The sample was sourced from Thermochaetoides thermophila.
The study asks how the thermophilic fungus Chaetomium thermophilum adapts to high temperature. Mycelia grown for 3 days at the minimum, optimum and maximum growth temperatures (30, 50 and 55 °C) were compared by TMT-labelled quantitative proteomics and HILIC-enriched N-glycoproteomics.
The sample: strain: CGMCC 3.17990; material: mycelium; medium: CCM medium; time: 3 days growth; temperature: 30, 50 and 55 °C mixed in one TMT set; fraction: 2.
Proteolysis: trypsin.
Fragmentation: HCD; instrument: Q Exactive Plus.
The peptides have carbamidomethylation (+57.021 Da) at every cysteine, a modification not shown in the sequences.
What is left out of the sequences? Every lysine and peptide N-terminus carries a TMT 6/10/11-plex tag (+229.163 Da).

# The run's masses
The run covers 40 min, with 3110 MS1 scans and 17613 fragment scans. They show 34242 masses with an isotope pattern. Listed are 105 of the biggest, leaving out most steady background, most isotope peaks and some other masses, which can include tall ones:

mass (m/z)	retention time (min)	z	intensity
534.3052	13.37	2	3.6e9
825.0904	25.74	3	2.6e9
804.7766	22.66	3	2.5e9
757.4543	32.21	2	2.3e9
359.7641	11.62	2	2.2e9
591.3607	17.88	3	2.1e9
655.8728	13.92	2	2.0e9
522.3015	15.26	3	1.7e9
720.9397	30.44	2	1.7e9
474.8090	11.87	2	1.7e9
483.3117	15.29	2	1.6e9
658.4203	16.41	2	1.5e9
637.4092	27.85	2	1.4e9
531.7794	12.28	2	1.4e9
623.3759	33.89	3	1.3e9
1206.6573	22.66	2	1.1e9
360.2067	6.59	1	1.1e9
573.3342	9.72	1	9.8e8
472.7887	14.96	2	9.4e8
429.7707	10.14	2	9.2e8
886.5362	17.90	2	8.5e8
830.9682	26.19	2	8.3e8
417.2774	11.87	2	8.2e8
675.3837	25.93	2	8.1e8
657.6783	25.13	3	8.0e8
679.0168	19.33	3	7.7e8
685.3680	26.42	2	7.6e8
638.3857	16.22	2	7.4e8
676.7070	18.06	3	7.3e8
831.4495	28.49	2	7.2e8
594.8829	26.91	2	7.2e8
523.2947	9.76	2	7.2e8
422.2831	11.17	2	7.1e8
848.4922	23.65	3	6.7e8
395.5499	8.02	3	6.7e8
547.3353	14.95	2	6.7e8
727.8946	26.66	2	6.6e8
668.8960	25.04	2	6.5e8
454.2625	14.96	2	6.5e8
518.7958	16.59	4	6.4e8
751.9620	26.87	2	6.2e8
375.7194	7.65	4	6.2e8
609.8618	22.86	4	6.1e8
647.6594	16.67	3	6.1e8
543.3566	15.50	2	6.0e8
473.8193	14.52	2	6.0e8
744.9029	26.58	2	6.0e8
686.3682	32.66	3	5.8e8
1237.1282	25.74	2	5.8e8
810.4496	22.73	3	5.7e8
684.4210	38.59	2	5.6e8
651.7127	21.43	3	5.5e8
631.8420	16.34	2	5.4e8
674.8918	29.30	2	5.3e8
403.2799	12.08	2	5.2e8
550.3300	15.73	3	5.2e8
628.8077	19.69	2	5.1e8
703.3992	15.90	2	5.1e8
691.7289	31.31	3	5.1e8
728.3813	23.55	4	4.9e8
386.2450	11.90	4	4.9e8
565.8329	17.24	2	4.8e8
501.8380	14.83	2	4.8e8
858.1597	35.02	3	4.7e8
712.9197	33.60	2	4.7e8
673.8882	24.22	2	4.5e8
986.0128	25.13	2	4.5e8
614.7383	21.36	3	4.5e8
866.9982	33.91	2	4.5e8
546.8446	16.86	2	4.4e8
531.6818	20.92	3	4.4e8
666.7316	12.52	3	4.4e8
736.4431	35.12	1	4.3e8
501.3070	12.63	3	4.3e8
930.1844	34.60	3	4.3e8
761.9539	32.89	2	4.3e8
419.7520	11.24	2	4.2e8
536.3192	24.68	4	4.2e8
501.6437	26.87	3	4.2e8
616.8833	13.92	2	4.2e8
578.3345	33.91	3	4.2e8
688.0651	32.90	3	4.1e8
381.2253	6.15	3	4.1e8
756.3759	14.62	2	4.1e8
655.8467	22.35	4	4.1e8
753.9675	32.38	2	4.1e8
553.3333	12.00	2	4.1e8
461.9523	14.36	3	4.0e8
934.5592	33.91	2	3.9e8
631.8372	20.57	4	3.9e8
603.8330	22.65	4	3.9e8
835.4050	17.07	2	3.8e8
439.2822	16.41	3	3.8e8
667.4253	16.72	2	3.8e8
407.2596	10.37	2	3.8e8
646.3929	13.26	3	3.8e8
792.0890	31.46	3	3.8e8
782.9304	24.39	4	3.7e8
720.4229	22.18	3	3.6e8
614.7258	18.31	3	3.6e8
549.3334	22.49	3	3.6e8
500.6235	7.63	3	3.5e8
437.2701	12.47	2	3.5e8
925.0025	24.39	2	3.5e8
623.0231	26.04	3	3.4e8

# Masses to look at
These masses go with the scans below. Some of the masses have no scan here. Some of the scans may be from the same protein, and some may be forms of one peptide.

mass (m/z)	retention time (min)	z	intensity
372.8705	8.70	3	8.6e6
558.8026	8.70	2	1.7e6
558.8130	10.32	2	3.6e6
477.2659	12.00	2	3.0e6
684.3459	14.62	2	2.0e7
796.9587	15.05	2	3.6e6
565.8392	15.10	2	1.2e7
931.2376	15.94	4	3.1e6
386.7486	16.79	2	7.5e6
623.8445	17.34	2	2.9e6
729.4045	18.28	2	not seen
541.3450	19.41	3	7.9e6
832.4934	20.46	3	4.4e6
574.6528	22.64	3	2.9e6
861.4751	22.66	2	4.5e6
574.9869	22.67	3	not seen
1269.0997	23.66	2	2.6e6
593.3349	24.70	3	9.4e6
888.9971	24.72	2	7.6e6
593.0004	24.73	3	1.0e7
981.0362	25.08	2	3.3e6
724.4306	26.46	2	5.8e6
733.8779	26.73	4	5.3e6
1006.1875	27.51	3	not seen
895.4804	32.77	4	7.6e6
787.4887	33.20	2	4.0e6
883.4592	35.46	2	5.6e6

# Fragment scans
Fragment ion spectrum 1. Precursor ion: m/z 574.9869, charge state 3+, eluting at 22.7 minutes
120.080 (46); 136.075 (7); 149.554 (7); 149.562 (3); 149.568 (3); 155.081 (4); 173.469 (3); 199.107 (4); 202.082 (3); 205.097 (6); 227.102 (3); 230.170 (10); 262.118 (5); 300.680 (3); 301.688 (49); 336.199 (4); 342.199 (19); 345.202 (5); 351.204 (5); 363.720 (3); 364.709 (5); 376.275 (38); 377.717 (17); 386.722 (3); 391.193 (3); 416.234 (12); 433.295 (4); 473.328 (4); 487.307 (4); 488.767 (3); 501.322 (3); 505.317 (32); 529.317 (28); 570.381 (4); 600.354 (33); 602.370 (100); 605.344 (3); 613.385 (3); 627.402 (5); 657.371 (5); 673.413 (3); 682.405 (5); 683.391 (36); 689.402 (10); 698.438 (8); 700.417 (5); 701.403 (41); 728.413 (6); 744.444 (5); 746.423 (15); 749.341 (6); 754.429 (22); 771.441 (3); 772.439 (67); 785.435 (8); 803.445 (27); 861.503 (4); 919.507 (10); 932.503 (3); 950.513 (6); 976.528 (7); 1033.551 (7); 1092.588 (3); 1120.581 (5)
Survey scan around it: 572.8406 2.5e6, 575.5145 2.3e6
Suggested sequence: DAIATAFGGSPEK isolated at M+1
Posterior probability: 99%
From: Nucleoporin NUP37 (NUP37, G0S2X1, Chaetomium thermophilum)
Peak labels: [(376.275, "y1"), (505.317, "y2"), (602.370, "y3"), (301.688, "y3++"), (689.402, "y4"), (746.423, "y5"), (803.445, "y6"), (950.513, "y7"), (416.234, "b2"), (529.317, "b3"), (600.354, "b4"), (701.403, "b5"), (772.439, "b6"), (919.507, "b7"), (976.528, "b8"), (1033.551, "b9"), (1120.581, "b10"), (487.307, "y2-H2O"), (336.199, "y4-H2O++"), (728.413, "y5-H2O"), (364.709, "y5-H2O++"), (785.435, "y6-H2O"), (932.503, "y7-H2O"), (683.391, "b5-H2O"), (754.429, "b6-H2O"), (501.322, "a3"), (744.444, "a6"), (1092.588, "a10"), (199.107, "int PE-CO"), (202.082, "int GGS"), (205.097, "int FG"), (227.102, "int PE"), (262.118, "int FGG"), (120.080, "imm(F)"), (230.170, "intact tag")]

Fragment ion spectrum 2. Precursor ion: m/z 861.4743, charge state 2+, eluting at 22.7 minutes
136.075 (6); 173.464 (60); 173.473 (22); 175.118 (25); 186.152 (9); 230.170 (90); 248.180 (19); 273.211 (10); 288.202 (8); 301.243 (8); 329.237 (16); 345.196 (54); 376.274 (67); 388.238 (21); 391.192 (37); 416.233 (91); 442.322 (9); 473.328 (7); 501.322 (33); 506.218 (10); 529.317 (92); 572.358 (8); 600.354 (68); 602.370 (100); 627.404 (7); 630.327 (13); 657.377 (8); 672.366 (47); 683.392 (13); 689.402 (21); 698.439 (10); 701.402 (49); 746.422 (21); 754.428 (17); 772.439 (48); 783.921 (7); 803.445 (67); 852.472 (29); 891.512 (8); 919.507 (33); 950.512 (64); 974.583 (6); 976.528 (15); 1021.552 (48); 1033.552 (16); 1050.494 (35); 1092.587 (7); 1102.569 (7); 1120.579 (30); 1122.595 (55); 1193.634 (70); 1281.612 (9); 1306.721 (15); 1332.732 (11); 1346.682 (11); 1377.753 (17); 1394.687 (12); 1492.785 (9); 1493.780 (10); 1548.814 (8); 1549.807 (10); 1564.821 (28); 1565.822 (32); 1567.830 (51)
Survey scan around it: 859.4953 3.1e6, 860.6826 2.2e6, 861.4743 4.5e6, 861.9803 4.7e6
Suggested sequence: DAIATAFGGSPEK
Posterior probability: 99%
From: Nucleoporin NUP37 (NUP37, G0S2X1, Chaetomium thermophilum)
Peak labels: [(376.274, "y1"), (602.370, "y3"), (689.402, "y4"), (746.422, "y5"), (803.445, "y6"), (950.512, "y7"), (1021.552, "y8"), (1122.595, "y9"), (1193.634, "y10"), (1306.721, "y11"), (1377.753, "y12"), (345.196, "b1"), (416.233, "b2"), (529.317, "b3"), (600.354, "b4"), (701.402, "b5"), (772.439, "b6"), (919.507, "b7"), (976.528, "b8"), (1033.552, "b9"), (1120.579, "b10"), (1346.682, "b12"), (683.392, "b5-H2O"), (754.428, "b6-H2O"), (1102.569, "b10-H2O"), (388.238, "a2"), (501.322, "a3"), (572.358, "a4"), (891.512, "a7"), (1092.587, "a10"), (852.472, "parent-H2O++"), (230.170, "intact tag")]

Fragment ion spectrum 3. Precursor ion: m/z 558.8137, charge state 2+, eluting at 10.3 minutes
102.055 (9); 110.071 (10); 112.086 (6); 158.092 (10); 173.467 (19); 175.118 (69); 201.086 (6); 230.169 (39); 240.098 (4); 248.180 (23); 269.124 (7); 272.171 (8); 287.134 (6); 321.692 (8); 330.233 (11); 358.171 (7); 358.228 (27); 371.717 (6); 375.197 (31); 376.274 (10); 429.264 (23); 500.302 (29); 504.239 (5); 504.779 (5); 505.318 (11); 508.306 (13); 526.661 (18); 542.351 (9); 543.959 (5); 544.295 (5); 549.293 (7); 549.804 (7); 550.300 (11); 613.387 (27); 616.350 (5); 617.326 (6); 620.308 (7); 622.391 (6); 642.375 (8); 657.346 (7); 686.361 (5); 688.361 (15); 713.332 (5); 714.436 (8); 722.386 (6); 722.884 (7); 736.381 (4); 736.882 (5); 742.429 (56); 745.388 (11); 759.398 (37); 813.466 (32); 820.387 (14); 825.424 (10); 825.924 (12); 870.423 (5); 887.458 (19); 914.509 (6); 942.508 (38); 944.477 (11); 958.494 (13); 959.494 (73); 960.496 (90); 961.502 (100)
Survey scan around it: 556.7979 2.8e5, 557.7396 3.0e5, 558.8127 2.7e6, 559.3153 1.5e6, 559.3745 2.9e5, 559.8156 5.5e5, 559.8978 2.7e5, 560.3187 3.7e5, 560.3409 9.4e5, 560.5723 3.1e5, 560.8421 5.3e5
Suggested sequence: QAALEAER
Posterior probability: 99%
From: Uncharacterized protein (CTHT_0067160, G0SGQ2, Chaetomium thermophilum)
Peak labels: [(175.118, "y1"), (375.197, "y3"), (504.239, "y4"), (617.326, "y5"), (688.361, "y6"), (759.398, "y7"), (358.228, "b1"), (429.264, "b2"), (500.302, "b3"), (613.387, "b4"), (742.429, "b5"), (813.466, "b6"), (942.508, "b7"), (158.092, "y1-NH3"), (287.134, "y2-NH3"), (358.171, "y3-NH3"), (330.233, "a1"), (714.436, "a5"), (914.509, "a7"), (549.804, "parent-H2O++"), (550.300, "parent-NH3++"), (201.086, "int EA"), (102.055, "imm(E)"), (112.086, "imm(R-NH3)"), (230.169, "intact tag")]

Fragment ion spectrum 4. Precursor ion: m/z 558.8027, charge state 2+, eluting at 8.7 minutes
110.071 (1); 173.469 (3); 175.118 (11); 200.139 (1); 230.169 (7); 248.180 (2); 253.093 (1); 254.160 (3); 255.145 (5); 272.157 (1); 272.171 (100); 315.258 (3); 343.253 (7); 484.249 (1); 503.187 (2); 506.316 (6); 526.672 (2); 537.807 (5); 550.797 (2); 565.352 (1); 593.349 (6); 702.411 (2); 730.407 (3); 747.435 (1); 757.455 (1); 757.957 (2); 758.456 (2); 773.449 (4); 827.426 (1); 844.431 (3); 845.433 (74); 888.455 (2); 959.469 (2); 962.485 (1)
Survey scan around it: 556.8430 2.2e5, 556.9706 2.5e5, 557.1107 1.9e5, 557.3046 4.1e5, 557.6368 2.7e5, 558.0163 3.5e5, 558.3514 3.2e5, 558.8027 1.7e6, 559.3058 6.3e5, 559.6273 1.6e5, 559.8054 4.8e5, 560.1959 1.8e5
Suggested sequence: IYSHDPR
Posterior probability: 99%
From: Beta-hexosaminidase (CTHT_0057690, G0SCL8, Chaetomium thermophilum)
Peak labels: [(175.118, "y1"), (272.171, "y2"), (343.253, "b1"), (506.316, "b2"), (593.349, "b3"), (730.407, "b4"), (845.433, "b5"), (254.160, "y2-H2O"), (255.145, "y2-NH3"), (827.426, "b5-H2O"), (315.258, "a1"), (565.352, "a3"), (702.411, "a4"), (253.093, "int HD"), (503.187, "int YSHD"), (110.071, "imm(H)"), (230.169, "intact tag")]

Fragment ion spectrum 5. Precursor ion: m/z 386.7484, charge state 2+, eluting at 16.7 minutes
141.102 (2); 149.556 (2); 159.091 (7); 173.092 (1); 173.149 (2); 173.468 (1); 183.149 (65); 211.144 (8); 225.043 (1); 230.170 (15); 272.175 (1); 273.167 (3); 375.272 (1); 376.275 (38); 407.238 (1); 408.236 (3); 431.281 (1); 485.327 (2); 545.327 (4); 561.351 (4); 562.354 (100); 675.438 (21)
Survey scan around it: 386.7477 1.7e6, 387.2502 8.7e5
Suggested sequence: no reliable match

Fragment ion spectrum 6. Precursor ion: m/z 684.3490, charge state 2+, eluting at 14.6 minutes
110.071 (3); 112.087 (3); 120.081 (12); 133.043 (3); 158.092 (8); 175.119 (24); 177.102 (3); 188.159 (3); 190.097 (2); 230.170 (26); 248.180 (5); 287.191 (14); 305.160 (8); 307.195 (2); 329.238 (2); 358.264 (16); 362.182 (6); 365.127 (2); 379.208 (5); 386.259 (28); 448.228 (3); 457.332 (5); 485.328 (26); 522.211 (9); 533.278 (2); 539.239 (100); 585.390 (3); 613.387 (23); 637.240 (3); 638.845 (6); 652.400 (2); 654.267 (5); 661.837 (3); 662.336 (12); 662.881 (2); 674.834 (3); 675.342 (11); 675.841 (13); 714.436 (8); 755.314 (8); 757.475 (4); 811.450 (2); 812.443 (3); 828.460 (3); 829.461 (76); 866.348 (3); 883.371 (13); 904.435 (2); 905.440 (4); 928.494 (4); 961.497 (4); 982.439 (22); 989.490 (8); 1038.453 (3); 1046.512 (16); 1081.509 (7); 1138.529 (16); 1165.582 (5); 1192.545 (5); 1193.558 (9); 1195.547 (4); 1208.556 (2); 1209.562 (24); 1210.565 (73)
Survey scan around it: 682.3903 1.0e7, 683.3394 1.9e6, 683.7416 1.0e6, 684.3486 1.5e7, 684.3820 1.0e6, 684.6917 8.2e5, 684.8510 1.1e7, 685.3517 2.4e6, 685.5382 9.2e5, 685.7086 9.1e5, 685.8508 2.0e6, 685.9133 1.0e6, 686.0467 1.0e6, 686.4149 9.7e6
Suggested sequence: GVVQTDCGFR
Posterior probability: 99%
From: Trehalose synthase-like protein (CTHT_0019540, G0S338, Chaetomium thermophilum)
Peak labels: [(175.119, "y1"), (379.208, "y3"), (539.239, "y4"), (654.267, "y5"), (755.314, "y6"), (883.371, "y7"), (982.439, "y8"), (1081.509, "y9"), (287.191, "b1"), (386.259, "b2"), (485.328, "b3"), (613.387, "b4"), (714.436, "b5"), (829.461, "b6"), (989.490, "b7"), (1046.512, "b8"), (158.092, "y1-NH3"), (305.160, "y2-NH3"), (362.182, "y3-NH3"), (522.211, "y4-NH3"), (637.240, "y5-NH3"), (866.348, "y7-NH3"), (811.450, "b6-H2O"), (358.264, "a2"), (457.332, "a3"), (585.390, "a4"), (961.497, "a7"), (675.342, "parent-H2O++"), (675.841, "parent-NH3++"), (365.127, "int CGF"), (112.087, "imm(R-NH3)"), (120.081, "imm(F)"), (133.043, "imm(C(cam))"), (230.170, "intact tag")]

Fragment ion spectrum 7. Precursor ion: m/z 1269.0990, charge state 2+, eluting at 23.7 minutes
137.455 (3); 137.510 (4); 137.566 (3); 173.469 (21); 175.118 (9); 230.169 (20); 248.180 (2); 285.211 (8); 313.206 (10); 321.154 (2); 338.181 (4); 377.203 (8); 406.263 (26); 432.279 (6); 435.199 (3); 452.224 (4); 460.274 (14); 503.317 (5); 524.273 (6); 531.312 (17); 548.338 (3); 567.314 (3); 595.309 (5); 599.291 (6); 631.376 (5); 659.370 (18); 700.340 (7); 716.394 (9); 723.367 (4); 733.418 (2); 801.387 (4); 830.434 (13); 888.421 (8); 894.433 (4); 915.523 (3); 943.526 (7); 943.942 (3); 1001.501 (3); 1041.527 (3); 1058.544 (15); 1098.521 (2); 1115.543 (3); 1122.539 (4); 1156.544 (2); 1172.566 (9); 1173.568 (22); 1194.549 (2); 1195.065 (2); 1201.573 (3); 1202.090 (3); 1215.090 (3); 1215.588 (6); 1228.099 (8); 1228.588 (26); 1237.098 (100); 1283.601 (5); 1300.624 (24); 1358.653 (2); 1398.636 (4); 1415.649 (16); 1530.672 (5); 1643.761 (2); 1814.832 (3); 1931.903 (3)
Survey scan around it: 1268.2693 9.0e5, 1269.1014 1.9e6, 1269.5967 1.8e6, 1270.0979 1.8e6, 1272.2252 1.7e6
Suggested sequence: M[Oxidation]FAQGNIDDQGNLSTTFNYR
Posterior probability: 99%
From: Translocase of outer membrane 40 kDa subunit (CTHT_0028620, G0S7S2, Chaetomium thermophilum)
Peak labels: [(175.118, "y1"), (338.181, "y2"), (452.224, "y3"), (599.291, "y4"), (700.340, "y5"), (801.387, "y6"), (888.421, "y7"), (1001.501, "y8"), (1115.543, "y9"), (1172.566, "y10"), (1300.624, "y11"), (1415.649, "y12"), (1530.672, "y13"), (1643.761, "y14"), (1814.832, "y16"), (377.203, "b1"), (524.273, "b2"), (595.309, "b3"), (723.367, "b4"), (894.433, "b6"), (1122.539, "b8"), (321.154, "y2-NH3"), (435.199, "y3-NH3"), (1098.521, "y9-NH3"), (1283.601, "y11-NH3"), (1398.636, "y12-NH3"), (460.274, "b2-CH4SO"), (531.312, "b3-CH4SO"), (659.370, "b4-CH4SO"), (716.394, "b5-CH4SO"), (830.434, "b6-CH4SO"), (1058.544, "b8-CH4SO"), (1173.568, "b9-CH4SO"), (1358.653, "b11-CH4SO"), (567.314, "a3"), (1237.098, "parent-CH4SO++"), (230.169, "intact tag")]

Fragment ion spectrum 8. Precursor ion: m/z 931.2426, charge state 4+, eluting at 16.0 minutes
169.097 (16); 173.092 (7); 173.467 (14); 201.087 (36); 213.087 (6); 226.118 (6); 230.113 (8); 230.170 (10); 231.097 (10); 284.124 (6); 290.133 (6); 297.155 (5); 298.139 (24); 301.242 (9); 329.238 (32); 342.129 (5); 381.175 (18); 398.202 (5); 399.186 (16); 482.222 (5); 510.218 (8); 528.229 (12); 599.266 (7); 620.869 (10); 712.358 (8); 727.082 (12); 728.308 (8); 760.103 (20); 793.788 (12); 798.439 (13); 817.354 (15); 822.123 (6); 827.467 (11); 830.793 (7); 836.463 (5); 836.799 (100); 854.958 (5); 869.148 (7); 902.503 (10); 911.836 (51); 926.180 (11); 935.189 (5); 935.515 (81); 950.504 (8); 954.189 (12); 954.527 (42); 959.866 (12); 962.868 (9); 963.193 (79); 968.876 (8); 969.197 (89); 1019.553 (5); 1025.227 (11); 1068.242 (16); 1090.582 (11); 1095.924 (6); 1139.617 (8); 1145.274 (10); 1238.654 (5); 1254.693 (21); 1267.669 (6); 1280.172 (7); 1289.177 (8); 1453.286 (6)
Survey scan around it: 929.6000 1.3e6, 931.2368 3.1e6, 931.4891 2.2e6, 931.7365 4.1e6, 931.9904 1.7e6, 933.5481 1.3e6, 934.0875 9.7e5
Suggested sequence: VPVHPRPVEPEEPKEVTEPQATPAETEAEA
Posterior probability: 85%
From: Trehalose synthase-like protein (CTHT_0019540, G0S338, Chaetomium thermophilum)
Peak labels: [(290.133, "y3"), (817.354, "y8"), (329.238, "b1"), (620.869, "b9++"), (798.439, "b12++"), (727.082, "b15+++"), (760.103, "b16+++"), (793.788, "b17+++"), (1254.693, "b18++"), (836.799, "b18+++"), (869.148, "b19+++"), (911.836, "b20+++"), (935.515, "b21+++"), (1453.286, "b22++"), (969.197, "b22+++"), (1025.227, "b24+++"), (1068.242, "b25+++"), (201.087, "y2-H2O"), (301.242, "a1"), (169.097, "int PA"), (173.092, "int AT"), (213.087, "int TE-H2O"), (226.118, "int PQ"), (231.097, "int TE"), (297.155, "int PQA"), (298.139, "int PAE"), (398.202, "int PQAT"), (399.186, "int TPAE"), (528.229, "int PAETE"), (599.266, "int PAETEA"), (230.170, "intact tag")]

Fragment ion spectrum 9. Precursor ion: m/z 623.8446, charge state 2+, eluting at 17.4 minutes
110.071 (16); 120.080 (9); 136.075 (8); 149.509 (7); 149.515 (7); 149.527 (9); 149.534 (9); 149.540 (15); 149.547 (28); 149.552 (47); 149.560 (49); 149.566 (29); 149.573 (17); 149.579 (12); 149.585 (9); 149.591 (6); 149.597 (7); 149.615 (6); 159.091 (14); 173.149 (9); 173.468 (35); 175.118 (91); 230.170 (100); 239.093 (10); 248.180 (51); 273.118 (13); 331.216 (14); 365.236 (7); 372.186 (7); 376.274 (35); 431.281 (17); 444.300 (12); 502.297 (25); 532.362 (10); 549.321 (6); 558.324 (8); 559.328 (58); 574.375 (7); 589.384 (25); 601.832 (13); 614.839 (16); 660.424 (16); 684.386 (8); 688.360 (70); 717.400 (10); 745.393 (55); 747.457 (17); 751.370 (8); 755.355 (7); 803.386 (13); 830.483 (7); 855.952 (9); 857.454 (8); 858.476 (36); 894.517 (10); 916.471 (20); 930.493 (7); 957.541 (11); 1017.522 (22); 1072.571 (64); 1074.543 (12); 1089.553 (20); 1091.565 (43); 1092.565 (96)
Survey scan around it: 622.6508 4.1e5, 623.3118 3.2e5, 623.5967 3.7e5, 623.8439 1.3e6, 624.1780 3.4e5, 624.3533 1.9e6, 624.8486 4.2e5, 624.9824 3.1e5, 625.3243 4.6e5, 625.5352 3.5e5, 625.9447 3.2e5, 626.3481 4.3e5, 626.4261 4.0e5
Suggested sequence: TIDGELVDR
Posterior probability: 99%
From: Cyanovirin-N domain-containing protein (CTHT_0021100, G0S3H9, Chaetomium thermophilum)
Peak labels: [(175.118, "y1"), (502.297, "y4"), (688.360, "y6"), (803.386, "y7"), (916.471, "y8"), (331.216, "b1"), (444.300, "b2"), (559.328, "b3"), (745.393, "b5"), (858.476, "b6"), (957.541, "b7"), (1072.571, "b8"), (273.118, "y2-NH3"), (372.186, "y3-NH3"), (717.400, "a5"), (830.483, "a6"), (614.839, "parent-H2O++"), (230.170, "intact tag")]

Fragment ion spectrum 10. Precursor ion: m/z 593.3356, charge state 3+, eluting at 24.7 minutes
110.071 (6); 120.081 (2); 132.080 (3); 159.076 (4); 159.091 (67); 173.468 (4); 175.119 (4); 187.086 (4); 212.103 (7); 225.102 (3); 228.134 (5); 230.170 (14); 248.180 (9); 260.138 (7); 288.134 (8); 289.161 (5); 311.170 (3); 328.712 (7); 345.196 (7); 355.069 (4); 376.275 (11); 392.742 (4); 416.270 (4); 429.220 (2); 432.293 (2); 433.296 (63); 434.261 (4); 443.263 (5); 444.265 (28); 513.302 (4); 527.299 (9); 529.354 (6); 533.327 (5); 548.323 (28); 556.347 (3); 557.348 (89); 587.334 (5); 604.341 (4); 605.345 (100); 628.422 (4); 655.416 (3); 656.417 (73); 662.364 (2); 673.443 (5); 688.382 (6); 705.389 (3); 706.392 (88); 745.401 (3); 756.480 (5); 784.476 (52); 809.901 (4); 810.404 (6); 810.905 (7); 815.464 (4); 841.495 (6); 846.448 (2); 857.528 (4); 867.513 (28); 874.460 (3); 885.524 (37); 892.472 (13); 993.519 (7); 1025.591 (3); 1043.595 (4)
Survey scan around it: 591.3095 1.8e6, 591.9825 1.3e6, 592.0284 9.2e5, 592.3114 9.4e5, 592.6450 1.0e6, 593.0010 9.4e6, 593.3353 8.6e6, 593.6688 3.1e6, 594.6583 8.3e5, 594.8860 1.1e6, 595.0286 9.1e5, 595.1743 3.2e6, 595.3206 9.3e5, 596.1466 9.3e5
Suggested sequence: DVIVQTWTGDGK isolated at M+1
Posterior probability: 99%
From: Beta-hexosaminidase (CTHT_0057690, G0SCL8, Chaetomium thermophilum)
Peak labels: [(376.275, "y1"), (433.296, "y2"), (548.323, "y3"), (605.345, "y4"), (706.392, "y5"), (892.472, "y6"), (993.519, "y7"), (345.196, "b1"), (444.265, "b2"), (557.348, "b3"), (656.417, "b4"), (784.476, "b5"), (885.524, "b6"), (587.334, "y4-H2O"), (688.382, "y5-H2O"), (874.460, "y6-H2O"), (867.513, "b6-H2O"), (416.270, "a2"), (529.354, "a3"), (628.422, "a4"), (756.480, "a5"), (857.528, "a6"), (159.076, "int TG"), (228.134, "int VQ"), (260.138, "int TW-CO"), (288.134, "int TW"), (159.091, "imm(W)"), (230.170, "intact tag")]

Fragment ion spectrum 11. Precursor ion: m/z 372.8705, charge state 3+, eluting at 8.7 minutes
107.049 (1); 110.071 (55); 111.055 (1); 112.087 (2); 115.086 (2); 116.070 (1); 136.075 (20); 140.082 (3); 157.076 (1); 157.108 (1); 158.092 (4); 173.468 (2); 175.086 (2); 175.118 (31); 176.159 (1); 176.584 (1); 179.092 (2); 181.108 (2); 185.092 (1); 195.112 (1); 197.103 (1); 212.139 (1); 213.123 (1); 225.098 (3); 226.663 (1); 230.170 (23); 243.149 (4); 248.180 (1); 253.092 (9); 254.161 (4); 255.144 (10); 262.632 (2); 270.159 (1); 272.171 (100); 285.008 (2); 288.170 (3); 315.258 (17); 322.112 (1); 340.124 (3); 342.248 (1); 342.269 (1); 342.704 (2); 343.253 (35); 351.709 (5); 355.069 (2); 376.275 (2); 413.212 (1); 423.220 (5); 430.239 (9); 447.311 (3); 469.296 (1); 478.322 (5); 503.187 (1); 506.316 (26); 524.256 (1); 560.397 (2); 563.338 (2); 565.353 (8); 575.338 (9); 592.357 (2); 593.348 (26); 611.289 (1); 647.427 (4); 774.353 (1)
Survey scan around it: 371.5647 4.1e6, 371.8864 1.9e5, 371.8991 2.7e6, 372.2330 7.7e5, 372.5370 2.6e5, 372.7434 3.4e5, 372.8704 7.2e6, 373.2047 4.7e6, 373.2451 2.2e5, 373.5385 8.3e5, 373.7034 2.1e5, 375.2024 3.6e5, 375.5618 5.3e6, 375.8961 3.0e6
The same neutral mass as scan 4, in a different charge state and at about the same time. Shared peaks include that scan's b1, b2, b3, y1 and y2.
Suggested sequence: IYSHDPR
Posterior probability: 98%
From: Beta-hexosaminidase (CTHT_0057690, G0SCL8, Chaetomium thermophilum)
Peak labels: [(175.118, "y1"), (272.171, "y2"), (524.256, "y4"), (262.632, "y4++"), (611.289, "y5"), (774.353, "y6"), (343.253, "b1"), (506.316, "b2"), (593.348, "b3"), (423.220, "b5++"), (157.108, "y1-H2O"), (158.092, "y1-NH3"), (254.161, "y2-H2O"), (255.144, "y2-NH3"), (575.338, "b3-H2O"), (315.258, "a1"), (478.322, "a2"), (565.353, "a3"), (197.103, "int SH-CO"), (225.098, "int SH"), (253.092, "int HD"), (322.112, "int SHD-H2O"), (340.124, "int SHD"), (503.187, "int YSHD"), (110.071, "imm(H)"), (112.087, "imm(R-NH3)"), (136.075, "imm(Y)"), (230.170, "intact tag")]

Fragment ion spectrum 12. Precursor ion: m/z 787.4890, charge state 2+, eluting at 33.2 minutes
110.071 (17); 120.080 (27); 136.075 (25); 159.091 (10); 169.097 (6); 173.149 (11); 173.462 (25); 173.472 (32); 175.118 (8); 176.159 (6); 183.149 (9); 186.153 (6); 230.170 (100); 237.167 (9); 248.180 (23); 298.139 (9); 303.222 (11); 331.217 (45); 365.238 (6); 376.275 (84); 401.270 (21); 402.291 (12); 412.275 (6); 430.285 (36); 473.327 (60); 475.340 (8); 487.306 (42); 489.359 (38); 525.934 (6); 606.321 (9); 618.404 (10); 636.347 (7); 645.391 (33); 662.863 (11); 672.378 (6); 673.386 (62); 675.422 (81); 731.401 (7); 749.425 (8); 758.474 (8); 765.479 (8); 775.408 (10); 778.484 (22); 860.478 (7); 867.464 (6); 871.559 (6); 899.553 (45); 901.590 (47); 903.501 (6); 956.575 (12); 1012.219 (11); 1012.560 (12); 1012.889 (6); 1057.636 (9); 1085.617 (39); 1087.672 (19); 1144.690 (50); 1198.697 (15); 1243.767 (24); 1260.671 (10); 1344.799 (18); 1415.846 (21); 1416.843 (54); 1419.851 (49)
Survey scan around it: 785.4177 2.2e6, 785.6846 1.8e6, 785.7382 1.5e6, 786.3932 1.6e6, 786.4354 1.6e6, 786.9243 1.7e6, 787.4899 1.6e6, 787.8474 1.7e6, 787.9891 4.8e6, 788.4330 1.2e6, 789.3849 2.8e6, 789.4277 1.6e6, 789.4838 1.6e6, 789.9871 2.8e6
Suggested sequence: TVGWLIGEIK
Posterior probability: 99%
From: Pre-rRNA processing protein (CTHT_0008690, G0S044, Chaetomium thermophilum)
Peak labels: [(376.275, "y1"), (489.359, "y2"), (618.404, "y3"), (675.422, "y4"), (901.590, "y6"), (1087.672, "y7"), (1144.690, "y8"), (1243.767, "y9"), (331.217, "b1"), (430.285, "b2"), (487.306, "b3"), (673.386, "b4"), (899.553, "b6"), (956.575, "b7"), (1085.617, "b8"), (1198.697, "b9"), (412.275, "b2-H2O"), (303.222, "a1"), (402.291, "a2"), (645.391, "a4"), (871.559, "a6"), (778.484, "parent-H2O++"), (159.091, "imm(W)"), (230.170, "intact tag")]

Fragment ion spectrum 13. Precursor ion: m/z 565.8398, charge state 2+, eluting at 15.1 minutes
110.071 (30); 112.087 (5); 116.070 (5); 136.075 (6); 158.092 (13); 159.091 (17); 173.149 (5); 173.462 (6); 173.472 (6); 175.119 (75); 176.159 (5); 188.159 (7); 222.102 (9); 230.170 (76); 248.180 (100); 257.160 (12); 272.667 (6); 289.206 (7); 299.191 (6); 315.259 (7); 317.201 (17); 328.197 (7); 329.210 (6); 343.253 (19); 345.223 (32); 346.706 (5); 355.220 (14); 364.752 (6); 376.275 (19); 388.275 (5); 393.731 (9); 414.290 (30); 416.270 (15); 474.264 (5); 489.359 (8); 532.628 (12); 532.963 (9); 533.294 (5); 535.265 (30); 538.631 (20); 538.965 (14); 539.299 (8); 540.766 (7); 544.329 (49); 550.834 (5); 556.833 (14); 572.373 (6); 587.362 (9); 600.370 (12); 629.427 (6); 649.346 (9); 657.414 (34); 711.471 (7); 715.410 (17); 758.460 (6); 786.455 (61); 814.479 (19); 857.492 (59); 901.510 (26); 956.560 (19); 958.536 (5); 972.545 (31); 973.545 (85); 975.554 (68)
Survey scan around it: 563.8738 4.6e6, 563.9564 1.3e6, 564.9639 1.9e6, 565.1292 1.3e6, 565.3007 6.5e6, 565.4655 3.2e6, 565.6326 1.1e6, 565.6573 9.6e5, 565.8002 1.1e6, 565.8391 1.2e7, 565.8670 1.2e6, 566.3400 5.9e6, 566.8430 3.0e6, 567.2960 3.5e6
Suggested sequence: SVQIEAVR
Posterior probability: 99%
From: PH domain-containing protein (CTHT_0011800, G0S0Z6, Chaetomium thermophilum)
Peak labels: [(175.119, "y1"), (345.223, "y3"), (474.264, "y4"), (715.410, "y6"), (814.479, "y7"), (317.201, "b1"), (416.270, "b2"), (544.329, "b3"), (657.414, "b4"), (786.455, "b5"), (857.492, "b6"), (956.560, "b7"), (158.092, "y1-NH3"), (257.160, "y2-NH3"), (328.197, "y3-NH3"), (289.206, "a1"), (388.275, "a2"), (758.460, "a5"), (556.833, "parent-H2O++"), (112.087, "imm(R-NH3)"), (230.170, "intact tag")]

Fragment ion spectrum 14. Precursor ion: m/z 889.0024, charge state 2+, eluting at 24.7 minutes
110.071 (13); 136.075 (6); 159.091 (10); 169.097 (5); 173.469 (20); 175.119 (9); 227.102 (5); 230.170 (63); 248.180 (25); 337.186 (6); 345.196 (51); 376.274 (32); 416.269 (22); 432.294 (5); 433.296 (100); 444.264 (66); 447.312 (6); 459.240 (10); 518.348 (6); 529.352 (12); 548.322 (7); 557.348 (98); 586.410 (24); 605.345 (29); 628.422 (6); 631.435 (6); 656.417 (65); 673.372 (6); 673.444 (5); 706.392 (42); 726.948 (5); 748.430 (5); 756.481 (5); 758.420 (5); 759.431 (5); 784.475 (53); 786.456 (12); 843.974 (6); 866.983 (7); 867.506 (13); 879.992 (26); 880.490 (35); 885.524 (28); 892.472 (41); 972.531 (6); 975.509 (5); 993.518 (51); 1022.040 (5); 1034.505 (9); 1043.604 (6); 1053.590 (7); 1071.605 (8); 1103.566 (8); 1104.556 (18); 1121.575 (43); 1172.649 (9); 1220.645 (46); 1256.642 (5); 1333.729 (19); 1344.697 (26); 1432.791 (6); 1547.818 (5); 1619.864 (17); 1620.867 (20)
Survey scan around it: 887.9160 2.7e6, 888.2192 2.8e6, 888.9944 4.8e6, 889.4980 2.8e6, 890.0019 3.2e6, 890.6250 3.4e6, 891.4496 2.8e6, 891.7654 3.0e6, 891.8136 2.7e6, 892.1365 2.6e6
Suggested sequence: DVIVQTWTGDGK
Posterior probability: 90%
From: Beta-hexosaminidase (CTHT_0057690, G0SCL8, Chaetomium thermophilum)
Peak labels: [(376.274, "y1"), (433.296, "y2"), (548.322, "y3"), (605.345, "y4"), (706.392, "y5"), (892.472, "y6"), (993.518, "y7"), (1121.575, "y8"), (1220.645, "y9"), (1333.729, "y10"), (1432.791, "y11"), (345.196, "b1"), (444.264, "b2"), (557.348, "b3"), (656.417, "b4"), (784.475, "b5"), (885.524, "b6"), (1071.605, "b7"), (1172.649, "b8"), (1344.697, "b10"), (975.509, "y7-H2O"), (1103.566, "y8-H2O"), (1104.556, "y8-NH3"), (867.506, "b6-H2O"), (1053.590, "b7-H2O"), (416.269, "a2"), (529.352, "a3"), (628.422, "a4"), (756.481, "a5"), (1043.604, "a7"), (879.992, "parent-H2O++"), (880.490, "parent-NH3++"), (159.091, "imm(W)"), (230.170, "intact tag")]

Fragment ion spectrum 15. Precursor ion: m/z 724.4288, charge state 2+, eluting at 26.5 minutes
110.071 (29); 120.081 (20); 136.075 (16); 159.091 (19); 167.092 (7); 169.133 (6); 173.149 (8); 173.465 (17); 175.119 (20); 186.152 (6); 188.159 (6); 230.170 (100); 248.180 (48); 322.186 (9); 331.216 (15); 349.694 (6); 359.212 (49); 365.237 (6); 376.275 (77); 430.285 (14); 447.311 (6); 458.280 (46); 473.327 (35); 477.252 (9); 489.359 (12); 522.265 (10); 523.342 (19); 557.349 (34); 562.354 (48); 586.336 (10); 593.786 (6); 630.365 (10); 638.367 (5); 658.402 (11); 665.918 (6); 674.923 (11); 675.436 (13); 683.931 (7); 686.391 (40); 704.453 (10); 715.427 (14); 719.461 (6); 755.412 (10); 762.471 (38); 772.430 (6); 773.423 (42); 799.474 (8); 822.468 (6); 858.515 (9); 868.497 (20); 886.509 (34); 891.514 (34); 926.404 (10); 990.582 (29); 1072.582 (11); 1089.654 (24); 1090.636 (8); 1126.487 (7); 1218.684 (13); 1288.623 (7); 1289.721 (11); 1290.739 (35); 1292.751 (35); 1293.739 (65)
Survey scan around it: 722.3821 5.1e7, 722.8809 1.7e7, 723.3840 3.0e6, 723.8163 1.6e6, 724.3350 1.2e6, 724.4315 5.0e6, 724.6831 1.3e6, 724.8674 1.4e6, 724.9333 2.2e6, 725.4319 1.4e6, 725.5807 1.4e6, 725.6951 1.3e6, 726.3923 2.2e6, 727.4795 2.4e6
Suggested sequence: EVVESIWK
Posterior probability: 99%
From: Cell division control protein 73 C-terminal domain-containing protein (CTHT_0033180, G0S5J5, Chaetomium thermophilum)
Peak labels: [(376.275, "y1"), (562.354, "y2"), (675.436, "y3"), (762.471, "y4"), (891.514, "y5"), (990.582, "y6"), (1089.654, "y7"), (359.212, "b1"), (458.280, "b2"), (557.349, "b3"), (686.391, "b4"), (773.423, "b5"), (886.509, "b6"), (1072.582, "b7"), (755.412, "b5-H2O"), (868.497, "b6-H2O"), (331.216, "a1"), (430.285, "a2"), (858.515, "a6"), (715.427, "parent-H2O++"), (159.091, "imm(W)"), (230.170, "intact tag")]

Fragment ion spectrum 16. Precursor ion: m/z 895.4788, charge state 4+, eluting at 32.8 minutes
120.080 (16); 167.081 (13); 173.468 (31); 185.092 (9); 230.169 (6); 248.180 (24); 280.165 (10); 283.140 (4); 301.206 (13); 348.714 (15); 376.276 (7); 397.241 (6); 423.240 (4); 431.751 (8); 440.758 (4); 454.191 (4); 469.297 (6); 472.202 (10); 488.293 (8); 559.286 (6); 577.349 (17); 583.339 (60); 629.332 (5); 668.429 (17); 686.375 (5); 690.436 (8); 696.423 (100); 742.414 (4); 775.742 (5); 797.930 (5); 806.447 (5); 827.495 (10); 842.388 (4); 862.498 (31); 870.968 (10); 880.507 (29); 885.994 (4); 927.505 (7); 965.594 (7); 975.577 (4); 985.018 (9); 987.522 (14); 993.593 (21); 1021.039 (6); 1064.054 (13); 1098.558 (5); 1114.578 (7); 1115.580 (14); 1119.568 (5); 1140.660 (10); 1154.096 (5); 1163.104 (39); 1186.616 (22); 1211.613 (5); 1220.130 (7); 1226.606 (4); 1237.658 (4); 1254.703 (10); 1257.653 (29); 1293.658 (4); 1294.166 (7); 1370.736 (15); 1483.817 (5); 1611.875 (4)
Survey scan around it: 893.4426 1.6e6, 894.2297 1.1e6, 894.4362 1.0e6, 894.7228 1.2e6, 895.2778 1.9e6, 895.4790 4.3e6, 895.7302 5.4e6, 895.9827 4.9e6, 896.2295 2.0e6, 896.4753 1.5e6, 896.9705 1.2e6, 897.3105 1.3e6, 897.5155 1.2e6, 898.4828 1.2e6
Suggested sequence: no reliable match

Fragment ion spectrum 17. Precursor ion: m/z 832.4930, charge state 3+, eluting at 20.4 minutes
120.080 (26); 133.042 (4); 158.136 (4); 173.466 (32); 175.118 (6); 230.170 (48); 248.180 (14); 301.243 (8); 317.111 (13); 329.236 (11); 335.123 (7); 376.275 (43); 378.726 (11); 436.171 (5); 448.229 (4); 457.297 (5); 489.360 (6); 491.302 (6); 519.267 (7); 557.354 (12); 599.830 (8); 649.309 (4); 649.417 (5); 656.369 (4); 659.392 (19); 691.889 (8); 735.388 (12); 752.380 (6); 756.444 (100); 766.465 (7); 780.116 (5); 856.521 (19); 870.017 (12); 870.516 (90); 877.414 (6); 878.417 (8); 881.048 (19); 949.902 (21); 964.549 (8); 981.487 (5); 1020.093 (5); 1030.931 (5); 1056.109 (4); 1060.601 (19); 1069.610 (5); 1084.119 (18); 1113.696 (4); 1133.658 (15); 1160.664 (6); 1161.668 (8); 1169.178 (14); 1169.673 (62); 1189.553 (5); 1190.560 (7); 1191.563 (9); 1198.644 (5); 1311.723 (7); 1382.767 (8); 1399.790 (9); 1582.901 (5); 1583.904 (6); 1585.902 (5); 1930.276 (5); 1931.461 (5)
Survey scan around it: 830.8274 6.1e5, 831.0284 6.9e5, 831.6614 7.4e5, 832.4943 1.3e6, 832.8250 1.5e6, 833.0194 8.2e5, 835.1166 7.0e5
Suggested sequence: no reliable match

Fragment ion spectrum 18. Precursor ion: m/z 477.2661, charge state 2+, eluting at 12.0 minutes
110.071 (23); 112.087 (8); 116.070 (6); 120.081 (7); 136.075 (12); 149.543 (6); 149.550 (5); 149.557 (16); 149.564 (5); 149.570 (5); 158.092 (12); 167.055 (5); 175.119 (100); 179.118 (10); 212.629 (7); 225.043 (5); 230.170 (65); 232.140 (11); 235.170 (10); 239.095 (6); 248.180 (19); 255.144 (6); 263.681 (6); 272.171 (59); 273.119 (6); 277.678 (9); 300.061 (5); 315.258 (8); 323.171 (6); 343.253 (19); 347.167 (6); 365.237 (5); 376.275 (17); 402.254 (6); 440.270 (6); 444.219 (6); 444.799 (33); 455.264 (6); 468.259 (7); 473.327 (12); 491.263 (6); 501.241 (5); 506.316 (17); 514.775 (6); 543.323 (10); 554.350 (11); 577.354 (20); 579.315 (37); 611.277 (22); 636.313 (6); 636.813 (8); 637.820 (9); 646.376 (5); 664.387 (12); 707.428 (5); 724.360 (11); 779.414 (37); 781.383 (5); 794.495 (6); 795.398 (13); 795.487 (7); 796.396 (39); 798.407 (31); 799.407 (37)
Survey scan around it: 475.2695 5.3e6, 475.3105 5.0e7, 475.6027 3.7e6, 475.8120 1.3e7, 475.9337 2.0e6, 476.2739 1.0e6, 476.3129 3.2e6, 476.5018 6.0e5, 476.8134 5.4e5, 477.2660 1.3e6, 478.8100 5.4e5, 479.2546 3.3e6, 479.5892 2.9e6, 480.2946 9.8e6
Suggested sequence: unknown

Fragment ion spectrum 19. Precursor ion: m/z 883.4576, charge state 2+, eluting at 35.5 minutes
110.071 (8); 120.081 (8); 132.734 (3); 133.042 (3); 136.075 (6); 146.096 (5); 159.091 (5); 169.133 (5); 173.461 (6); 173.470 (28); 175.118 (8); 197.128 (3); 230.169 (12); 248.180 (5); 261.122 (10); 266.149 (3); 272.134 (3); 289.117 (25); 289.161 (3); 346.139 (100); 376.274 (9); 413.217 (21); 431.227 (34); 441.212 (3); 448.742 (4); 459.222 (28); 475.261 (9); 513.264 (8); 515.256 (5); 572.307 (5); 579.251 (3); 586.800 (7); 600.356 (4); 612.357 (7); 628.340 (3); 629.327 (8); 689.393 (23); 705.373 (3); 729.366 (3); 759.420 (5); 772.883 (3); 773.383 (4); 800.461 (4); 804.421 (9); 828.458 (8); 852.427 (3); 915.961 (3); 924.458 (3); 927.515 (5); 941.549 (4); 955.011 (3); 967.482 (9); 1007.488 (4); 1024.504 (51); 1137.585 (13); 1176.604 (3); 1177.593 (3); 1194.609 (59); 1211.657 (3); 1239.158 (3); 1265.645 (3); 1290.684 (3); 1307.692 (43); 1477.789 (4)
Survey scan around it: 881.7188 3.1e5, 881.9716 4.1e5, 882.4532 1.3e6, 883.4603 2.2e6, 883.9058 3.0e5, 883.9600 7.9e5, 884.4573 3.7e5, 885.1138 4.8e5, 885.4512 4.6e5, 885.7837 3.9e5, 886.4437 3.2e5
Suggested sequence: no peptide assigned

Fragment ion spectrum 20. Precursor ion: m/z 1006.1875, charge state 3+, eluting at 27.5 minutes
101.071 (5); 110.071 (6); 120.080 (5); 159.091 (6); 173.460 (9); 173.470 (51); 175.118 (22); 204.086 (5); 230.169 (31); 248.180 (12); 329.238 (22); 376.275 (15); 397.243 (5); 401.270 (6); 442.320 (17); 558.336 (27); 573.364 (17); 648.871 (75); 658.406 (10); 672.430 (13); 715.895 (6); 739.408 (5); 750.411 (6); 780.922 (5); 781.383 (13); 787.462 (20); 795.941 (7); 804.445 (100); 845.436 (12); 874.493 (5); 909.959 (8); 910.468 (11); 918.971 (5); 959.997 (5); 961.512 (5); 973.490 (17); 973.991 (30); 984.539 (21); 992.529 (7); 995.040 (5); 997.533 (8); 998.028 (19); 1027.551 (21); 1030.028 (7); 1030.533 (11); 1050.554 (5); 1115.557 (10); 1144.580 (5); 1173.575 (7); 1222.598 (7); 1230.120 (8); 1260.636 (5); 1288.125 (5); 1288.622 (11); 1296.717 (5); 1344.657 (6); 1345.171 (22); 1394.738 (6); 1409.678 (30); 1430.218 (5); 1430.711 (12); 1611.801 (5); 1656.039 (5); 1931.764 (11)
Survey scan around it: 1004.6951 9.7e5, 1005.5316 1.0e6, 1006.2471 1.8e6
Suggested sequence: VIMVDSSTMTDPVDIRPVSADAQALR
Posterior probability: 90%
From: PH domain-containing protein (CTHT_0011800, G0S0Z6, Chaetomium thermophilum)
Peak labels: [(175.118, "y1"), (558.336, "y5"), (1027.551, "y10"), (1296.717, "y12"), (648.871, "y12++"), (804.445, "y15++"), (1115.557, "y21++"), (1222.598, "y23++"), (1288.125, "y24++"), (1344.657, "y25++"), (329.238, "b1"), (442.320, "b2"), (573.364, "b3"), (672.430, "b4"), (787.462, "b5"), (874.493, "b6"), (961.512, "b7"), (1409.678, "b11"), (1230.120, "b21++"), (1394.738, "y13-NH3"), (795.941, "y15-NH3++"), (101.071, "imm(Q)"), (230.169, "intact tag"), (1288.622, "y24++ iso1")]

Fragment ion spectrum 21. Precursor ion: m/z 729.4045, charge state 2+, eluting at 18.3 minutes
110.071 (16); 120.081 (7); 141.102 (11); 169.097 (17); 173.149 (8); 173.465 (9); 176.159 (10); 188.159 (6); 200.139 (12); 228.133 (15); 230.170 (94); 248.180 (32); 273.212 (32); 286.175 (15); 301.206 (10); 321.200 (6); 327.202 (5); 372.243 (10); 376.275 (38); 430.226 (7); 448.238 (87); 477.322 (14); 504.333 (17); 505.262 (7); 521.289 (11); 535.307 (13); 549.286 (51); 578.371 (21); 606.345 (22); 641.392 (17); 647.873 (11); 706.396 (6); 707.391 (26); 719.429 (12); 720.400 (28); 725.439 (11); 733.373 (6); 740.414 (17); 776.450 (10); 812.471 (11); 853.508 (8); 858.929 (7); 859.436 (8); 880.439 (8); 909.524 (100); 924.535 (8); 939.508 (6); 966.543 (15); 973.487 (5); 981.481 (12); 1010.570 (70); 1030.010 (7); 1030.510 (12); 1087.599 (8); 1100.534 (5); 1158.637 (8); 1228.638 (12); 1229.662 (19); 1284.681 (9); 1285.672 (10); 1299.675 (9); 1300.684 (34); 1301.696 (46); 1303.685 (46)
Suggested sequence: W[Dioxidation]TPSFTTK
Posterior probability: 90%
From: Translocase of outer membrane 40 kDa subunit (CTHT_0028620, G0S7S2, Chaetomium thermophilum)
Peak labels: [(376.275, "y1"), (477.322, "y2"), (578.371, "y3"), (725.439, "y4"), (812.471, "y5"), (909.524, "y6"), (1010.570, "y7"), (448.238, "b1"), (549.286, "b2"), (733.373, "b4"), (880.439, "b5"), (981.481, "b6"), (521.289, "a2"), (720.400, "parent-H2O++"), (120.081, "imm(F)"), (230.170, "intact tag")]

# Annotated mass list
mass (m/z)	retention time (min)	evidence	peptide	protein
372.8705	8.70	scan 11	IYSHDPR	Beta-hexosaminidase (G0SCL8)
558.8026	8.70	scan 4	IYSHDPR	Beta-hexosaminidase (G0SCL8)
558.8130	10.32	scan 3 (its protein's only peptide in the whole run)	QAALEAER	Uncharacterized protein (G0SGQ2) (rests on one peptide)
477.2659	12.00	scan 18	unlabelled	-
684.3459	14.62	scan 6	GVVQTDCGFR	Trehalose synthase-like protein (G0S338)
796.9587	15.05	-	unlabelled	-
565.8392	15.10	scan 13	SVQIEAVR	PH domain-containing protein (G0S0Z6)
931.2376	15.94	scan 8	VPVHPRPVEPEEPKEVTEPQATPAETEAEA	Trehalose synthase-like protein (G0S338)
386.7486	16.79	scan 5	unlabelled	-
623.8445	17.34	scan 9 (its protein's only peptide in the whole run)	TIDGELVDR	Cyanovirin-N domain-containing protein (G0S3H9) (rests on one peptide)
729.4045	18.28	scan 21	W[Dioxidation]TPSFTTK	Translocase of outer membrane 40 kDa subunit (G0S7S2)
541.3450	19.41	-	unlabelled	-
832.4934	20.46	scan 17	unlabelled	-
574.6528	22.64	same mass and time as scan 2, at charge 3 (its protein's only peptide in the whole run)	DAIATAFGGSPEK	NUP37 (rests on one peptide)
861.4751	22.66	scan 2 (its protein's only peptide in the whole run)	DAIATAFGGSPEK	NUP37 (rests on one peptide)
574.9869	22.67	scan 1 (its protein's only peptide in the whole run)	DAIATAFGGSPEK isolated at M+1	NUP37 (rests on one peptide)
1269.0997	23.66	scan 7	M[Oxidation]FAQGNIDDQGNLSTTFNYR	Translocase of outer membrane 40 kDa subunit (G0S7S2)
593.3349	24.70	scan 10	DVIVQTWTGDGK isolated at M+1	Beta-hexosaminidase (G0SCL8)
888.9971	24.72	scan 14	DVIVQTWTGDGK	Beta-hexosaminidase (G0SCL8)
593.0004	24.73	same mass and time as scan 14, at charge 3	DVIVQTWTGDGK	Beta-hexosaminidase (G0SCL8)
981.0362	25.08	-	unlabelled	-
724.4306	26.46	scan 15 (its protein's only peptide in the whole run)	EVVESIWK	Cell division control protein 73 C-terminal domain-containing protein (G0S5J5) (rests on one peptide)
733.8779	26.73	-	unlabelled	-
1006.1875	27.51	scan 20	VIMVDSSTMTDPVDIRPVSADAQALR	PH domain-containing protein (G0S0Z6)
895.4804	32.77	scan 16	unlabelled	-
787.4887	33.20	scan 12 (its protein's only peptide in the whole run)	TVGWLIGEIK	Pre-rRNA processing protein (G0S044) (rests on one peptide)
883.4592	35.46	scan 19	unlabelled	-

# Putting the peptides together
- Scans 4, 10, 11 and 14: 2 peptides of Beta-hexosaminidase (CTHT_0057690, G0SCL8, Chaetomium thermophilum). These scans cover residues 410-421 and 476-482 of its 582 residues.
- Scans 6 and 8: 2 peptides of Trehalose synthase-like protein (CTHT_0019540, G0S338, Chaetomium thermophilum). These scans cover residues 499-508 and 1010-1039 of its 1039 residues.
- Scans 7 and 21: 2 peptides of Translocase of outer membrane 40 kDa subunit (CTHT_0028620, G0S7S2, Chaetomium thermophilum). These scans cover residues 104-131 of its 347 residues.
- Scans 13 and 20: 2 peptides of PH domain-containing protein (CTHT_0011800, G0S0Z6, Chaetomium thermophilum). These scans cover residues 724-749 and 1498-1505 of its 1743 residues.